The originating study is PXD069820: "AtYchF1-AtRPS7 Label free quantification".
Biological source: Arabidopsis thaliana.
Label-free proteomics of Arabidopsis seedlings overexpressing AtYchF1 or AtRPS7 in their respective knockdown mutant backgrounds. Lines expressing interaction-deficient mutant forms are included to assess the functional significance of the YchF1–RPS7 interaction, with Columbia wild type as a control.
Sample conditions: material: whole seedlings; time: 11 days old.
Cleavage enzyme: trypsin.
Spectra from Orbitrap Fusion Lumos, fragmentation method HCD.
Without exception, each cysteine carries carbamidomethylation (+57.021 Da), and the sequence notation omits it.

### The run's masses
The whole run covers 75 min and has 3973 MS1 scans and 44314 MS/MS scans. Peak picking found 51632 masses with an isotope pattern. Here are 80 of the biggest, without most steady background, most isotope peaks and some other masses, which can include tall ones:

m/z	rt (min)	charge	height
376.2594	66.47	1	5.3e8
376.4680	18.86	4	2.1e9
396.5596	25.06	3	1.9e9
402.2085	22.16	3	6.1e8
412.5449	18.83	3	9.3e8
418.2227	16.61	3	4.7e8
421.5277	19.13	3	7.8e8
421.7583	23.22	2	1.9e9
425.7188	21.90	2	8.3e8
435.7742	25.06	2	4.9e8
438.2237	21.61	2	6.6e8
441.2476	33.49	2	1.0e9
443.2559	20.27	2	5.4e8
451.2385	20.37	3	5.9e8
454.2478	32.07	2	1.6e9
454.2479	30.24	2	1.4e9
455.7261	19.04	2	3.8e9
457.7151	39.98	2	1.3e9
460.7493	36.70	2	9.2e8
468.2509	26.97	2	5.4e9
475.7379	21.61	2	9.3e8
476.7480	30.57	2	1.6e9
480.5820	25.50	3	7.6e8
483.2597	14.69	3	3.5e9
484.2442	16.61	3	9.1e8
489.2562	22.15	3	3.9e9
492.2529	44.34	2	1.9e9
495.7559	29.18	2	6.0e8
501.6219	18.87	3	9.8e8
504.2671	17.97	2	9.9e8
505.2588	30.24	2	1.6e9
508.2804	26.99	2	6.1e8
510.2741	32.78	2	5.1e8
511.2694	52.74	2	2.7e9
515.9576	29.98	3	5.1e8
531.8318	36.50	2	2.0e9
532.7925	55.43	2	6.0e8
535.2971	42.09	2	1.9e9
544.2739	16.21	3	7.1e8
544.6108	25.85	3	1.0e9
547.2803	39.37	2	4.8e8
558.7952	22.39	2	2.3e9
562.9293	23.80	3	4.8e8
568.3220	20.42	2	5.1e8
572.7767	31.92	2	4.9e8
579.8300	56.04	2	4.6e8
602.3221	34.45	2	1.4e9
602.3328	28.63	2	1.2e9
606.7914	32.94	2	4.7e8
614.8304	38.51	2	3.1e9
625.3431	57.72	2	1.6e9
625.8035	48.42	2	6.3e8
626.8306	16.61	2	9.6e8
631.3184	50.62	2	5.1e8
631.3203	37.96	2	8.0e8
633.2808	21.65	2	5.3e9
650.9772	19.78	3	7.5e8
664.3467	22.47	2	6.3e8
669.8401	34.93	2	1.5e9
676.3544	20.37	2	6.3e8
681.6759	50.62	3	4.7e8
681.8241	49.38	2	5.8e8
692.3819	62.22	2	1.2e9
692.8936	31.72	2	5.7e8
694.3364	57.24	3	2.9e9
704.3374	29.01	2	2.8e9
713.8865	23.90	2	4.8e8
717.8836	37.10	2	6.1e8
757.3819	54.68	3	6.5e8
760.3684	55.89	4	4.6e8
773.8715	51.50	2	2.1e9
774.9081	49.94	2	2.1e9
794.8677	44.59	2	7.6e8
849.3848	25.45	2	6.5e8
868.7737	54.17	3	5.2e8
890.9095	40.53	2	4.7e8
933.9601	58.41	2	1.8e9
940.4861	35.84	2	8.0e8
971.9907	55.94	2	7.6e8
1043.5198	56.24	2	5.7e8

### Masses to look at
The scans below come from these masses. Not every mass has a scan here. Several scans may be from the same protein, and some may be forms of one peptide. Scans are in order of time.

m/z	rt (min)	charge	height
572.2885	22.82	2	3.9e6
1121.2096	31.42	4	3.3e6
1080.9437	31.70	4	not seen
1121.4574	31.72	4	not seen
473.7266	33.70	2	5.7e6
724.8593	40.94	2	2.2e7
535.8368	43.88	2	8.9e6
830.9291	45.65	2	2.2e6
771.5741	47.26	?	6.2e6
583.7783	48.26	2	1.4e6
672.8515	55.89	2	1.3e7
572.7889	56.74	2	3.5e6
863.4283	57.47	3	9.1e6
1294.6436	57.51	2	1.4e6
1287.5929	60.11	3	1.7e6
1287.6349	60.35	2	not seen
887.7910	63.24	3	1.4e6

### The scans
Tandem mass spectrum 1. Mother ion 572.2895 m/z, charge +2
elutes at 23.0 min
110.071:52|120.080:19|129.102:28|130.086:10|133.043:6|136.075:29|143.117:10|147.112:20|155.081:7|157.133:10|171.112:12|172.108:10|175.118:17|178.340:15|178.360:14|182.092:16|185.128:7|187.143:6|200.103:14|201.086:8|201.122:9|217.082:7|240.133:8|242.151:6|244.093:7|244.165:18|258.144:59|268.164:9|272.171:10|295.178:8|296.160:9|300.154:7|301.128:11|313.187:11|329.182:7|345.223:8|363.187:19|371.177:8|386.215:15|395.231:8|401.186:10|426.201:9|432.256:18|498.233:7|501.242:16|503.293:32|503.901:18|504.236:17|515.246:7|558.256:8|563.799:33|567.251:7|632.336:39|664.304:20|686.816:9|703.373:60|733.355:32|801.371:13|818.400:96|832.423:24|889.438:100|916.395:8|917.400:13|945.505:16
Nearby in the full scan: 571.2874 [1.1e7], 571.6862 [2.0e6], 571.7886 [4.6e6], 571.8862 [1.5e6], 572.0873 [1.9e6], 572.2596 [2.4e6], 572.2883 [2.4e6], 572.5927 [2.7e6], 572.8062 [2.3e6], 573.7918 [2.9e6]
Rank 1: no confident match

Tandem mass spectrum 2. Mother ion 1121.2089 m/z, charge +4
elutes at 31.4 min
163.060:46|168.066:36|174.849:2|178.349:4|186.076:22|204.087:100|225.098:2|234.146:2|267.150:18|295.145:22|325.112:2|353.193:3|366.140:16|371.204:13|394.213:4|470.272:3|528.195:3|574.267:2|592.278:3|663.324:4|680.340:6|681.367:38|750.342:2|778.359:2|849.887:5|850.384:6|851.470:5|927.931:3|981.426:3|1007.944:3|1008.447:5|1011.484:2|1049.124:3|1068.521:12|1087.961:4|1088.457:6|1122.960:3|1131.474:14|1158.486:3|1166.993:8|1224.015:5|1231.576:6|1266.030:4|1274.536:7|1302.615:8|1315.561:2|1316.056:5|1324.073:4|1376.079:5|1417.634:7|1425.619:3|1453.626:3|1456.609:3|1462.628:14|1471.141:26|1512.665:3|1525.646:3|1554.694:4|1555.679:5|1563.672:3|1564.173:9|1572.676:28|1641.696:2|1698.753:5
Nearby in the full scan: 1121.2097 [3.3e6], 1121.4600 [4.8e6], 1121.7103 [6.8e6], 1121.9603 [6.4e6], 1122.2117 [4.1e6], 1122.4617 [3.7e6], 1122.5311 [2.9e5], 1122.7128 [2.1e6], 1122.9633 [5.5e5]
Rank 1: FFVTN[Glycan:HexNAc2Hex7]ASCCGVGSHDAYGCGLPNVHSK
Assignment confidence: strong, 90%
Protein: GDSL esterase/lipase 22 (GLL22, Q1H583)
Peak identities:
* 168.066 = HexNAc-2H2O oxonium
* 186.076 = HexNAc-H2O oxonium
* 204.087 = HexNAc oxonium
* 225.098 = SH internal
* 234.146 = y_2
* 267.150 = a_2
* 295.145 = b_2
* 353.193 = y_3-18
* 366.140 = HexHexNAc oxonium
* 371.204 = y_3
* 394.213 = b_3
* 470.272 = y_4
* 528.195 = Hex2HexNAc oxonium
* 592.278 = b_5-17
* 680.340 = b_6
* 681.367 = y_6
* 750.342 = b_7-17
* 849.887 = y_16^2
* 850.384 = y_16^2 isotope
* 851.470 = y_8
* 927.931 = y_18^2
* 1007.944 = y_19^2
* 1008.447 = y_19^2 isotope
* 1011.484 = y_9
* 1068.521 = y_10
* 1087.961 = y_20^2
* 1088.457 = y_20^2 isotope
* 1122.960 = y_21-17^2
* 1131.474 = y_21^2
* 1158.486 = y_22-17^2
* 1166.993 = y_22^2
* 1224.015 = y_23^2
* 1231.576 = y_11
* 1266.030 = y_24-17^2
* 1274.536 = y_24^2
* 1302.615 = y_12
* 1315.561 = y_25-17^2
* 1316.056 = y_25-17^2 isotope
* 1324.073 = y_25^2
* 1417.634 = y_13
* 1471.141 = Y0^2
* 1554.694 = y_14
* 1572.676 = Y1^2
* 1698.753 = y_16

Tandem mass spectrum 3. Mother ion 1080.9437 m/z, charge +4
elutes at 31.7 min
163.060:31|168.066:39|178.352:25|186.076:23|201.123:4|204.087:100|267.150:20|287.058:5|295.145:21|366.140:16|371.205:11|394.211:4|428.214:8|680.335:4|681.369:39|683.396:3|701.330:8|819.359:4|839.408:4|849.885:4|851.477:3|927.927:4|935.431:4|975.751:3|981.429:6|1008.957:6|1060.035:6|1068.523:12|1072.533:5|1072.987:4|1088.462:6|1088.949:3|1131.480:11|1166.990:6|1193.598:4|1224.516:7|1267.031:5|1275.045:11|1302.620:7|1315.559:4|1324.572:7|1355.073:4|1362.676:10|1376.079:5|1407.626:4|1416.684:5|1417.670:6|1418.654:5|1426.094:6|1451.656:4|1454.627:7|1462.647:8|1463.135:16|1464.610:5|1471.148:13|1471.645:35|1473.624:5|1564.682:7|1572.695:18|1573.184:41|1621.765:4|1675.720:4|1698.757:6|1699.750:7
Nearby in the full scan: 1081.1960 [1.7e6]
Rank 1: FFVTN[Glycan:HexNAc2Hex6]ASCCGVGSHDAYGCGLPNVHSK selected as M+1
Assignment confidence: strong, 90%
Protein: GDSL esterase/lipase 22 (GLL22, Q1H583)
Peak identities:
* 168.066 = HexNAc-2H2O oxonium
* 186.076 = HexNAc-H2O oxonium
* 201.123 = VT internal
* 204.087 = HexNAc oxonium
* 267.150 = a_2
* 295.145 = b_2
* 366.140 = HexHexNAc oxonium
* 371.205 = y_3
* 394.211 = b_3
* 680.335 = b_6
* 681.369 = y_6
* 849.885 = y_16^2
* 851.477 = y_8
* 927.927 = y_18^2
* 1068.523 = y_10
* 1131.480 = y_21^2
* 1166.990 = y_22^2
* 1224.516 = Y4^3
* 1302.620 = y_12
* 1315.559 = y_25-17^2
* 1417.670 = y_13
* 1471.148 = Y0^2
* 1471.645 = Y0^2 isotope
* 1572.695 = Y1^2
* 1573.184 = Y1^2 isotope
* 1698.757 = y_16
* 1699.750 = y_16 isotope

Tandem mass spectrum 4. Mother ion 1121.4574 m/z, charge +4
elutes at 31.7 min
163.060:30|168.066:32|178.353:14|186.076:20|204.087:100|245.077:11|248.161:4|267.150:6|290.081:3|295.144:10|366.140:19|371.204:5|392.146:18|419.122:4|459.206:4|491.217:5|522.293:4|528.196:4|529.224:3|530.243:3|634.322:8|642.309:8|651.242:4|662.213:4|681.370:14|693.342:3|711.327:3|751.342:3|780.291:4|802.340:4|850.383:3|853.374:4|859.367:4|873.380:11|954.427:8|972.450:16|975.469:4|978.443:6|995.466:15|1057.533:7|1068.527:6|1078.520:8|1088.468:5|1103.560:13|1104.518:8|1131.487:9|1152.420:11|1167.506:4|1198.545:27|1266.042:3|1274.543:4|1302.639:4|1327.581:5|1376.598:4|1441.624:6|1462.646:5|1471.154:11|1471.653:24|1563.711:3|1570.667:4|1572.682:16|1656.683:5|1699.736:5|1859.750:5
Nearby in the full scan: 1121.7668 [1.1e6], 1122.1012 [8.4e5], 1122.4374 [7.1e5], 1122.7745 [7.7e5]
Rank 1: FFVTN[Glycan:HexNAc2Hex7]ASCCGVGSHDAYGCGLPNVHSK selected as M+1
Assignment confidence: strong, 90%
Protein: GDSL esterase/lipase 22 (GLL22, Q1H583)
Peak identities:
* 168.066 = HexNAc-2H2O oxonium
* 186.076 = HexNAc-H2O oxonium
* 204.087 = HexNAc oxonium
* 267.150 = a_2
* 295.144 = b_2
* 366.140 = HexHexNAc oxonium
* 371.204 = y_3
* 528.196 = Hex2HexNAc oxonium
* 681.370 = y_6
* 1068.527 = y_10
* 1131.487 = y_21^2
* 1266.042 = y_24-17^2
* 1274.543 = y_24^2
* 1302.639 = y_12
* 1471.154 = Y0^2
* 1471.653 = Y0^2 isotope
* 1572.682 = Y1^2

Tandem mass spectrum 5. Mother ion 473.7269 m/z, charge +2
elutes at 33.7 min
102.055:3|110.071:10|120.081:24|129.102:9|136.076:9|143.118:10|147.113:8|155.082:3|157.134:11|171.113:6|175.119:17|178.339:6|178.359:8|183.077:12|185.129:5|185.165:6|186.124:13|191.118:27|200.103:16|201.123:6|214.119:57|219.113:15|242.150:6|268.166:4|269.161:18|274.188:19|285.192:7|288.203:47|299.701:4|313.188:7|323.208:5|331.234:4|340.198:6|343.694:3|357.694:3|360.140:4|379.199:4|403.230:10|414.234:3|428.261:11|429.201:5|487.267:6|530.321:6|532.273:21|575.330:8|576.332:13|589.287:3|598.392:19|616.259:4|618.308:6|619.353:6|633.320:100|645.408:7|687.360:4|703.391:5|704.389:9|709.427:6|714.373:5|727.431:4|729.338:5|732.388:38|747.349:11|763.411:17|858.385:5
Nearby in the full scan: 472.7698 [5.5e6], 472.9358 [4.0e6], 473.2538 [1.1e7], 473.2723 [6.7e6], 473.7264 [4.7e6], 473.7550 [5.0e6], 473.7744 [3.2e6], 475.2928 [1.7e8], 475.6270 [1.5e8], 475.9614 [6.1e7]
Rank 1: AQEMFAHL
Assignment confidence: strong, 90%
Protein: GDSL esterase/lipase 22 (GLL22, Q1H583)
Peak identities:
* 102.055 = immonium E
* 110.071 = immonium H
* 120.081 = immonium F
* 183.077 = b_2-17
* 200.103 = b_2
* 269.161 = y_2
* 340.198 = y_3
* 429.201 = y_7-18^2
* 487.267 = y_4
* 618.308 = y_5
* 729.338 = y_6-18
* 747.349 = y_6
* 858.385 = y_7-17

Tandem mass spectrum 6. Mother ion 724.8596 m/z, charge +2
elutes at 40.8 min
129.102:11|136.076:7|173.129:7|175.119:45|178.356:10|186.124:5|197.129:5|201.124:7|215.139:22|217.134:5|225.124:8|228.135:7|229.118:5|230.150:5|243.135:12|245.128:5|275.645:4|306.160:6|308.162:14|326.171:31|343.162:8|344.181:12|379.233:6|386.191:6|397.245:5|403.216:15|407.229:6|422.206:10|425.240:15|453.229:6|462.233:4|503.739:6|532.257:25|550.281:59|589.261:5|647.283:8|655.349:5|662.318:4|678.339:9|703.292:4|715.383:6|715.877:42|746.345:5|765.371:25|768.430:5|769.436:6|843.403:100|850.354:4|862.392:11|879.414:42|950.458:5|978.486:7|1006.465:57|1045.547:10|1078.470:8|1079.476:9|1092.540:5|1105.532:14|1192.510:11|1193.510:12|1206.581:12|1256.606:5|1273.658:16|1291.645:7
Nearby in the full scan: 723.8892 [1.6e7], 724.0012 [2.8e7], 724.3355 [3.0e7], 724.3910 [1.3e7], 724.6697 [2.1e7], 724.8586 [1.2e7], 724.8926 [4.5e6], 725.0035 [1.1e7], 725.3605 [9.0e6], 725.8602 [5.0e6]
Rank 1: ELTVYPVDEPMR
Assignment confidence: very strong, 99%
Protein: GDSL esterase/lipase 22 (GLL22, Q1H583)
Peak identities:
* 136.076 = immonium Y
* 173.129 = TV-28 internal
* 175.119 = y_1
* 197.129 = PV internal
* 201.124 = TV internal
* 215.139 = a_2
* 225.124 = b_2-18
* 243.135 = b_2
* 306.160 = y_2
* 326.171 = b_3-18
* 344.181 = b_3
* 386.191 = y_3-17
* 403.216 = y_3
* 422.206 = y_7^2
* 425.240 = b_4-18
* 503.739 = y_8^2
* 532.257 = y_4
* 647.283 = y_5
* 746.345 = y_6
* 843.403 = y_7
* 1006.465 = y_8
* 1105.532 = y_9
* 1206.581 = y_10

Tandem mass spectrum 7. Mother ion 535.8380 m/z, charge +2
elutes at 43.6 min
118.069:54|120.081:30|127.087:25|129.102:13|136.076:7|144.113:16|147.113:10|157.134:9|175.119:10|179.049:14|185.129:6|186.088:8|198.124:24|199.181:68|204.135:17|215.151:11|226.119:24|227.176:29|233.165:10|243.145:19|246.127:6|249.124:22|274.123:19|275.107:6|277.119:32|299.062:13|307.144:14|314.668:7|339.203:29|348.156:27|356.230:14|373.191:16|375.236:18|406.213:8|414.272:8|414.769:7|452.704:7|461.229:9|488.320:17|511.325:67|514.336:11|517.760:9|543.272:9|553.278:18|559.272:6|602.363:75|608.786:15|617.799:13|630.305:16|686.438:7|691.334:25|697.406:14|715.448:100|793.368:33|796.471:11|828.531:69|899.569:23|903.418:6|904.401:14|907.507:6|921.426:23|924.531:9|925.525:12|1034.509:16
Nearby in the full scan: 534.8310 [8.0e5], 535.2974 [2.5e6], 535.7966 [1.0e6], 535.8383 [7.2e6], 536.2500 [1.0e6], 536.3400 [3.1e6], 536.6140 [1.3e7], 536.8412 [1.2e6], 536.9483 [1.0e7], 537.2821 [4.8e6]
Rank 1: KGVAINLVTR
Assignment confidence: very strong, 98%
Protein: a variant or close relative of Eukaryotic initiation factor 4A-1 (EIF4A1, P41376)
Peak identities:
* 175.119 = y_1
* 339.203 = b_4-17
* 356.230 = b_4
* 375.236 = y_3
* 488.320 = y_4
* 602.363 = y_5
* 715.448 = y_6
Apparently also in the isolation window: LLFEALQYSHVCK, charge 3, m/z 536.61; its peaks: y_1 147.113, b_2 227.176, y_2 307.144, y_3 406.213, y_4 543.272, y_5 630.305, y_6 793.368, y_7 921.426, y_8 1034.509

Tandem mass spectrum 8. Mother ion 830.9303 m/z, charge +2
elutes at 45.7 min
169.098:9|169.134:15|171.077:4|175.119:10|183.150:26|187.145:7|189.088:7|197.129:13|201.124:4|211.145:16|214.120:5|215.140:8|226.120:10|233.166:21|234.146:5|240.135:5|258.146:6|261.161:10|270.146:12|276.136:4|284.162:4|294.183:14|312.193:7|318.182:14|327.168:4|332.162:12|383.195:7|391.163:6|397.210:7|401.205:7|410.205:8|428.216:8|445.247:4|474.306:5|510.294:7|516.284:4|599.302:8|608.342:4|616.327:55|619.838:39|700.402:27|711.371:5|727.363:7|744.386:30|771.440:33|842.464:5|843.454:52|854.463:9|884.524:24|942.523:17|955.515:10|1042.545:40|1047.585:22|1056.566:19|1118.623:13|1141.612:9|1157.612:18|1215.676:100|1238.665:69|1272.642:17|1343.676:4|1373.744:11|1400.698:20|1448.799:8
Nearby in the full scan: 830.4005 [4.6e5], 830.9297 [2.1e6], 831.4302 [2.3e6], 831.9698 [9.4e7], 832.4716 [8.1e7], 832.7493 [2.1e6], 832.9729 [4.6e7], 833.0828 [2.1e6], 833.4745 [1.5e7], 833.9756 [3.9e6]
Rank 1: LFGADTNVVQPMNVR
Assignment confidence: very strong, 99%
Protein: GDSL esterase/lipase 22 (GLL22, Q1H583)
Peak identities:
* 175.119 = y_1
* 233.166 = a_2
* 261.161 = b_2
* 276.136 = FGA internal
* 318.182 = b_3
* 391.163 = FGAD internal
* 599.302 = y_5-17
* 616.327 = y_5
* 727.363 = y_6-17
* 744.386 = y_6
* 843.454 = y_7
* 942.523 = y_8
* 1056.566 = y_9
* 1157.612 = y_10
* 1272.642 = y_11
* 1343.676 = y_12
* 1400.698 = y_13

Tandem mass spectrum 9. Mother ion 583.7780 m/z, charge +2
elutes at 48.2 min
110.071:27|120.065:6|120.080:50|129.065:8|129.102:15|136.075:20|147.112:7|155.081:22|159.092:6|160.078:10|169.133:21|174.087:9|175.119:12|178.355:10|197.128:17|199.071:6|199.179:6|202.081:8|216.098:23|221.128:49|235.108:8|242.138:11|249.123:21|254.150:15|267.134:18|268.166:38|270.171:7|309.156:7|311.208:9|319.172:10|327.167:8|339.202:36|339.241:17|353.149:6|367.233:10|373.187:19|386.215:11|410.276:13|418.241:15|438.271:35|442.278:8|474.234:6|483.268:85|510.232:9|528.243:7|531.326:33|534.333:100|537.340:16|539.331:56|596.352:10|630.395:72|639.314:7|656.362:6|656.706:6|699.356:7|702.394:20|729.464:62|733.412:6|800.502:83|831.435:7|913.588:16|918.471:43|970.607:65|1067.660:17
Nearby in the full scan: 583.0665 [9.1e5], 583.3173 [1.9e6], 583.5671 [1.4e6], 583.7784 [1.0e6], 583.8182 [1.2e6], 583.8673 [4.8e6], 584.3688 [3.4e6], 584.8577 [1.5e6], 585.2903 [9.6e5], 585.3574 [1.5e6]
Rank 1: NSPASAPFQFT
Assignment confidence: moderate, 70%
Protein: GDSL esterase/lipase 22 (GLL22, Q1H583), if the peptide is right
Peak identities:
* 120.065 = y_1
* 120.080 = immonium F
* 174.087 = a_2
* 202.081 = b_2
* 249.123 = y_2-18
* 267.134 = y_2
* 353.149 = b_4-17
* 510.232 = b_6-18
* 528.243 = b_6
* 639.314 = y_5

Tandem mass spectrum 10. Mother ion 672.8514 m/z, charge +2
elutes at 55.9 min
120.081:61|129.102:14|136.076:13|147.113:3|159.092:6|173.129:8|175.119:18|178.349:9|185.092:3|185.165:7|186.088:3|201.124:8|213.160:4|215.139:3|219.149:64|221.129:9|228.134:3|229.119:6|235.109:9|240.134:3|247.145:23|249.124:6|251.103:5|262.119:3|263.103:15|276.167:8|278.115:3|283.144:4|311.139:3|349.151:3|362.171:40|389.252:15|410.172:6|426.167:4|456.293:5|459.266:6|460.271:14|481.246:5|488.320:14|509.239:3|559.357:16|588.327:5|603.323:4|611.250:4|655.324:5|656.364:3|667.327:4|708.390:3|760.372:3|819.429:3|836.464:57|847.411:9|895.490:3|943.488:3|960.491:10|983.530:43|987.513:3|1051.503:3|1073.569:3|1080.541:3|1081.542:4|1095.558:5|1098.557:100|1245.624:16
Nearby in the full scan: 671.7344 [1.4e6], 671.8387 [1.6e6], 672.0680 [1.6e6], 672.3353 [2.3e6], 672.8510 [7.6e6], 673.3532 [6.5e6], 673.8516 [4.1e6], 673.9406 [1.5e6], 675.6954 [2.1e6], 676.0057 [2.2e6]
Rank 1: VFDFYNAVLTR
Assignment confidence: very strong, 99%
Protein: GDSL esterase/lipase 22 (GLL22, Q1H583)
Peak identities:
* 120.081 = immonium F
* 136.076 = immonium Y
* 175.119 = y_1
* 185.165 = VL-28 internal
* 186.088 = NA internal
* 213.160 = VL internal
* 215.139 = LT internal
* 219.149 = a_2
* 235.109 = FD-28 internal
* 247.145 = b_2
* 263.103 = FD internal
* 276.167 = y_2
* 278.115 = YN internal
* 283.144 = FY-28 internal
* 311.139 = FY internal
* 349.151 = YNA internal
* 362.171 = b_3
* 389.252 = y_3
* 410.172 = FDF internal
* 426.167 = DFY internal
* 481.246 = a_4
* 488.320 = y_4
* 509.239 = b_4
* 559.357 = y_5
* 819.429 = y_7-17
* 836.464 = y_7
* 983.530 = y_8
* 1080.541 = y_9-18
* 1081.542 = y_9-17
* 1098.557 = y_9
* 1245.624 = y_10

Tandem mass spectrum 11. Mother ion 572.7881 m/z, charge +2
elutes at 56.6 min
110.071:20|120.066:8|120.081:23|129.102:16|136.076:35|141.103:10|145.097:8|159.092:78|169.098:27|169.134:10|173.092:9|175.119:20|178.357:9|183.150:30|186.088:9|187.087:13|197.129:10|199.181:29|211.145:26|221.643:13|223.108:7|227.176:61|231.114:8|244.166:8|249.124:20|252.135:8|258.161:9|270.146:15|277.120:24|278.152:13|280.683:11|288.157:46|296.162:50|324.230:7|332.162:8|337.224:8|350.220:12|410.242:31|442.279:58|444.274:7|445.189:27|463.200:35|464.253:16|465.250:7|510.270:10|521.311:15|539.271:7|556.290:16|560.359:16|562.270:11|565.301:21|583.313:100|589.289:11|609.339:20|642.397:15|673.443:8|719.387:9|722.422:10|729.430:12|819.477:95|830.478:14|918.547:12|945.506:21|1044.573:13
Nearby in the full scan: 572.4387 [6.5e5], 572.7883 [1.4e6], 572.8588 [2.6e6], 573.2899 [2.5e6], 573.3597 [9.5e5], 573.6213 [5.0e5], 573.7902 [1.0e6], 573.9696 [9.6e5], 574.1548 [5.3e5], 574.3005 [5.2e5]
Rank 1: EFWVPPTPAT
Assignment confidence: very strong, 98%
Protein: GDSL esterase/lipase 22 (GLL22, Q1H583)
Peak identities:
* 120.066 = y_1
* 120.081 = immonium F
* 159.092 = immonium W
* 173.092 = y_2-18
* 249.124 = a_2
* 270.146 = y_3-18
* 277.120 = b_2
* 278.152 = PPT-18 internal
* 288.157 = y_3
* 296.162 = PPT internal
* 445.189 = b_3-18
* 463.200 = b_3
* 464.253 = PPTPA internal
* 562.270 = b_4
* 565.301 = y_6-18
* 583.313 = y_6

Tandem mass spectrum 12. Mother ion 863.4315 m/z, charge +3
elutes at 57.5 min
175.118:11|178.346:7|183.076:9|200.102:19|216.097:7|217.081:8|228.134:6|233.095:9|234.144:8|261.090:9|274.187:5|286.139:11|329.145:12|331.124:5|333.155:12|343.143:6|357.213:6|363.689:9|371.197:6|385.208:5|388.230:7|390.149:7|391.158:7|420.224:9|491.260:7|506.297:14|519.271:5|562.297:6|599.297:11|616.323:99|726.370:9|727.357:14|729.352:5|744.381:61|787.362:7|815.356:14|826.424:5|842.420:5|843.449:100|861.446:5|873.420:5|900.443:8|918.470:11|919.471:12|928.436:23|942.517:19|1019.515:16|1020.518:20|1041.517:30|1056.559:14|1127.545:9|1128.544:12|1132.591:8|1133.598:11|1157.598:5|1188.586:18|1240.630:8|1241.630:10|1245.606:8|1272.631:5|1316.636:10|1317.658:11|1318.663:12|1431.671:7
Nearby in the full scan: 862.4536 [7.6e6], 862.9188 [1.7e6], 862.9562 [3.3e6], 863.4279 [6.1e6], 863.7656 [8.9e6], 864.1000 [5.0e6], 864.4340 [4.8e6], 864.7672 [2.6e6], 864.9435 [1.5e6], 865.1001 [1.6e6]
Relative to scan 8, this peptide measures about 927.43 Da heavier. Recurring here: that scan's y_1, y_5, y_6, y_7, y_8, y_9, y_10 and y_11. Shifted by that mass: that scan's b_2 to 1188.586 (b_10 here), b_3 to 1245.606 (b_11 here).
Rank 1: AQEMFAHLLFGADTNVVQPMNVR
Assignment confidence: very strong, 99%
Protein: GDSL esterase/lipase 22 (GLL22, Q1H583)
Peak identities:
* 175.118 = y_1
* 183.076 = b_2-17
* 200.102 = b_2
* 216.097 = TN internal
* 217.081 = DT internal
* 228.134 = VQ internal
* 233.095 = EM-28 internal
* 261.090 = EM internal
* 274.187 = y_2
* 329.145 = b_3
* 331.124 = DTN internal
* 343.143 = PMN internal
* 388.230 = y_3
* 391.158 = FGAD internal
* 519.271 = y_4
* 599.297 = y_5-17
* 616.323 = y_5
* 727.357 = y_6-17
* 744.381 = y_6
* 815.356 = b_7
* 826.424 = y_7-17
* 843.449 = y_7
* 873.420 = b_16^2
* 900.443 = a_8
* 928.436 = b_8
* 942.517 = y_8
* 1041.517 = b_9
* 1056.559 = y_9
* 1157.598 = y_10
* 1188.586 = b_10
* 1245.606 = b_11
* 1272.631 = y_11
* 1316.636 = b_12
* 1431.671 = b_13

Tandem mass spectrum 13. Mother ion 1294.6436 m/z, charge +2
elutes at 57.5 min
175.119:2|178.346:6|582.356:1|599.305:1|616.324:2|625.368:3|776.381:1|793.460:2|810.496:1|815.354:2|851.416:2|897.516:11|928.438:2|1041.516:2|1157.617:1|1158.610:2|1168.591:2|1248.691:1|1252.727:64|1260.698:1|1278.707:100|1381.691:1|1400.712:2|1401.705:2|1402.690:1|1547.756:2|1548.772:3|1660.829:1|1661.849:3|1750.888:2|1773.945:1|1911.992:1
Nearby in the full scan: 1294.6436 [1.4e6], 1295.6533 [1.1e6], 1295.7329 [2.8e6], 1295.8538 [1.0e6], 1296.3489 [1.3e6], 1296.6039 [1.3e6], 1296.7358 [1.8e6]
The same neutral mass as scan 12, at another charge and at about the same time. Recurring here: scan 12's b_7, b_8, b_9, y_1, y_5 and y_10.
Rank 1: AQEMFAHLLFGADTNVVQPMNVR
Assignment confidence: strong, 90%
Protein: GDSL esterase/lipase 22 (GLL22, Q1H583)
Peak identities:
* 175.119 = y_1
* 599.305 = y_5-17
* 616.324 = y_5
* 815.354 = b_7
* 928.438 = b_8
* 1041.516 = b_9
* 1157.617 = y_10
* 1158.610 = y_10 isotope
* 1400.712 = y_13
* 1401.705 = y_13 isotope
* 1547.756 = y_14
* 1548.772 = y_14 isotope
* 1660.829 = y_15
* 1773.945 = y_16

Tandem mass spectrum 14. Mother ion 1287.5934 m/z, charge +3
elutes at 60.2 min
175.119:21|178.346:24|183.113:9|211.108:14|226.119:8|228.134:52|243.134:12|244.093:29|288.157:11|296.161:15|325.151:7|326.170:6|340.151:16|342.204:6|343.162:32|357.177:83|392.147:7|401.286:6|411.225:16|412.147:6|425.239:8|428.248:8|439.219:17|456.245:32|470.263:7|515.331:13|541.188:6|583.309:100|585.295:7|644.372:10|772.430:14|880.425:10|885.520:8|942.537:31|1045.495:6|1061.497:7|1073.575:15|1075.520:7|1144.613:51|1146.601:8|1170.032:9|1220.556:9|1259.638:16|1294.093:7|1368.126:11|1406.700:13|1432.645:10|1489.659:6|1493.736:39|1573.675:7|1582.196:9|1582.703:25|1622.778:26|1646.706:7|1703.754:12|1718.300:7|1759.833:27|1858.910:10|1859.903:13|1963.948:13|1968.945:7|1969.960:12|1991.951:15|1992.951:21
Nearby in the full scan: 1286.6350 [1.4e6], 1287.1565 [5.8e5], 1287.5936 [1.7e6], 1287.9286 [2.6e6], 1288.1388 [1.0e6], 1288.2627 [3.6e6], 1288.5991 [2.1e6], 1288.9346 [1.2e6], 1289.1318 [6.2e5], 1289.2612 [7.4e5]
Rank 1: LNEVLEGQDEFFTSYDDVHESFDAMGLQENLLR
Assignment confidence: very strong, 99%
Protein: Eukaryotic initiation factor 4A-1 (EIF4A1, P41376)
Peak identities:
* 175.119 = y_1
* 211.108 = b_2-17
* 228.134 = b_2
* 243.134 = LE internal
* 244.093 = NE internal
* 325.151 = NEV-18 internal
* 340.151 = b_3-17
* 342.204 = EVL internal
* 343.162 = NEV internal
* 357.177 = b_3
* 392.147 = DEF internal
* 401.286 = y_3
* 428.248 = a_4
* 439.219 = b_4-17
* 456.245 = b_4
* 470.263 = ENLL internal
* 515.331 = y_4
* 644.372 = y_5
* 772.430 = y_6
* 880.425 = y_15^2
* 885.520 = y_7
* 942.537 = y_8
* 1073.575 = y_9
* 1144.613 = y_10
* 1170.032 = y_20^2
* 1220.556 = y_21^2
* 1259.638 = y_11
* 1294.093 = y_22^2
* 1406.700 = y_12
* 1489.659 = y_25^2
* 1493.736 = y_13
* 1573.675 = y_27-17^2
* 1582.196 = y_27^2
* 1582.703 = y_27^2 isotope
* 1622.778 = y_14
* 1646.706 = y_28^2
* 1759.833 = y_15
* 1858.910 = y_16
* 1859.903 = y_16 isotope

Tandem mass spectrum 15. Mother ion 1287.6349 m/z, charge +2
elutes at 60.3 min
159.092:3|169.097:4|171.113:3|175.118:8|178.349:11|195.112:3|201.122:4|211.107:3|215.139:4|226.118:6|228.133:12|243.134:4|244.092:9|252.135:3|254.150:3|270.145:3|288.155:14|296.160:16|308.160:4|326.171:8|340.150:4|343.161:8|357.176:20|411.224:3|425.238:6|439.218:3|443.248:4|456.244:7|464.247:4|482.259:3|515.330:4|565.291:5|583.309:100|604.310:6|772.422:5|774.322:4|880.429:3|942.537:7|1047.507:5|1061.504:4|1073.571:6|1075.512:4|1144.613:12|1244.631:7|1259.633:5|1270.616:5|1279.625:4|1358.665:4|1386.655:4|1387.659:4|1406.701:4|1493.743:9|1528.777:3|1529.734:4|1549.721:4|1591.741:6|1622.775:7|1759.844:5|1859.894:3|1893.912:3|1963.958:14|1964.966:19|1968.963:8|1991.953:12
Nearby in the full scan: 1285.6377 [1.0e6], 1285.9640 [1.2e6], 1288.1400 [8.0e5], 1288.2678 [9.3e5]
Compared with scan 6, the neutral mass is about 1125.55 Da heavier. Shared peaks include that scan's b_2. Shifted by that mass: scan 6's y_3 to 1528.777 (y_13 here), y_7 to 1968.963 (y_17 here).
Rank 1: ELTVYPVDEPMREFWVPPTPAT
Assignment confidence: strong, 90%
Protein: GDSL esterase/lipase 22 (GLL22, Q1H583)
Peak identities:
* 159.092 = immonium W
* 215.139 = a_2
* 243.134 = b_2
* 270.145 = y_3-18
* 288.155 = y_3
* 296.160 = PPT internal
* 326.171 = b_3-18
* 425.238 = b_4-18
* 443.248 = b_4
* 464.247 = PPTPA internal
* 565.291 = y_6-18
* 583.309 = y_6
* 1528.777 = y_13
* 1963.958 = a_16
* 1964.966 = a_16 isotope
* 1968.963 = y_17
* 1991.953 = b_16

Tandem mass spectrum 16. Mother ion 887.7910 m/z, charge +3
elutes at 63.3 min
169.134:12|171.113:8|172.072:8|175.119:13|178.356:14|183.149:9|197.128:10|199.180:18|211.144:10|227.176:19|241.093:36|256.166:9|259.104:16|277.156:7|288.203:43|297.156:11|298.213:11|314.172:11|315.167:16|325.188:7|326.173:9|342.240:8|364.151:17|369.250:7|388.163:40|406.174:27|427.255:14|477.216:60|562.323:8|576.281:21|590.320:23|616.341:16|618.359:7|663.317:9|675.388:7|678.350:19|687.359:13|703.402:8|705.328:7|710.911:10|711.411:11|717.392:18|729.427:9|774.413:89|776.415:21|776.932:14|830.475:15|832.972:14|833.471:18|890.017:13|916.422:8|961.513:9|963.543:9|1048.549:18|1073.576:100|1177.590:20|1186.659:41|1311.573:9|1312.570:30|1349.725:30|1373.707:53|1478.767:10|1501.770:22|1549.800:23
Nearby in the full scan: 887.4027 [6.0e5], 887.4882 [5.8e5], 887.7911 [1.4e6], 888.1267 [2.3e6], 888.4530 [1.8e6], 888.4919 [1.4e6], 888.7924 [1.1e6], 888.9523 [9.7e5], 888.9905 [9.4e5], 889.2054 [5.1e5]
Rank 1: [Carbamyl]-GASFAVEGATLLGAPVESMTLNQQVK
Assignment confidence: strong, 90%
Protein: GDSL esterase/lipase 22 (GLL22, Q1H583)
Peak identities:
* 172.072 = b_2
* 241.093 = b_3-18
* 259.104 = b_3
* 325.188 = GAPV internal
* 326.173 = PVE internal
* 388.163 = b_4-18
* 406.174 = b_4
* 576.281 = b_6
* 616.341 = y_5
* 678.350 = y_12-18^2
* 687.359 = y_12^2
* 705.328 = b_7
* 729.427 = y_6
* 830.475 = y_7
* 916.422 = b_10-18
* 961.513 = y_8
* 1048.549 = y_9
* 1177.590 = y_10
* 1373.707 = y_12
* 1501.770 = y_14

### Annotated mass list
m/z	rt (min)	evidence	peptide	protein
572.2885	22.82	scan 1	not assigned	-
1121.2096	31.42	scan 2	FFVTN[Glycan:HexNAc2Hex7]ASCCGVGSHDAYGCGLPNVHSK	GLL22
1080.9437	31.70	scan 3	FFVTN[Glycan:HexNAc2Hex6]ASCCGVGSHDAYGCGLPNVHSK selected as M+1	GLL22
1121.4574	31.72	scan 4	FFVTN[Glycan:HexNAc2Hex7]ASCCGVGSHDAYGCGLPNVHSK selected as M+1	GLL22
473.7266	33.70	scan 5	AQEMFAHL	GLL22
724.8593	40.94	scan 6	ELTVYPVDEPMR	GLL22
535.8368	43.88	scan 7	KGVAINLVTR	a variant or close relative of EIF4A1
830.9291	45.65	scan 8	LFGADTNVVQPMNVR	GLL22
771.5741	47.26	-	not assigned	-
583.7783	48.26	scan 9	NSPASAPFQFT (uncertain)	GLL22, if the peptide is right
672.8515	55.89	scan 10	VFDFYNAVLTR	GLL22
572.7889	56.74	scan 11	EFWVPPTPAT	GLL22
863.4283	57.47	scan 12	AQEMFAHLLFGADTNVVQPMNVR	GLL22
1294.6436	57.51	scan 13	AQEMFAHLLFGADTNVVQPMNVR	GLL22
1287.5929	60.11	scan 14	LNEVLEGQDEFFTSYDDVHESFDAMGLQENLLR	EIF4A1
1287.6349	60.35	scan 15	ELTVYPVDEPMREFWVPPTPAT	GLL22
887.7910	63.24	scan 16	[Carbamyl]-GASFAVEGATLLGAPVESMTLNQQVK	GLL22

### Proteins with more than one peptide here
- Scans 2, 3, 4, 5, 6, 8, 10, 11, 12, 13, 15 and 16: 9 peptides of GDSL esterase/lipase 22 (GLL22, Q1H583). These scans cover residues 109-134, 265-275, 284-310 and 330-374 of its 391 residues. Scan 9 may belong here too.
- Scans 7 and 14: 2 peptides of Eukaryotic initiation factor 4A-1 (EIF4A1, P41376) or of its close relatives.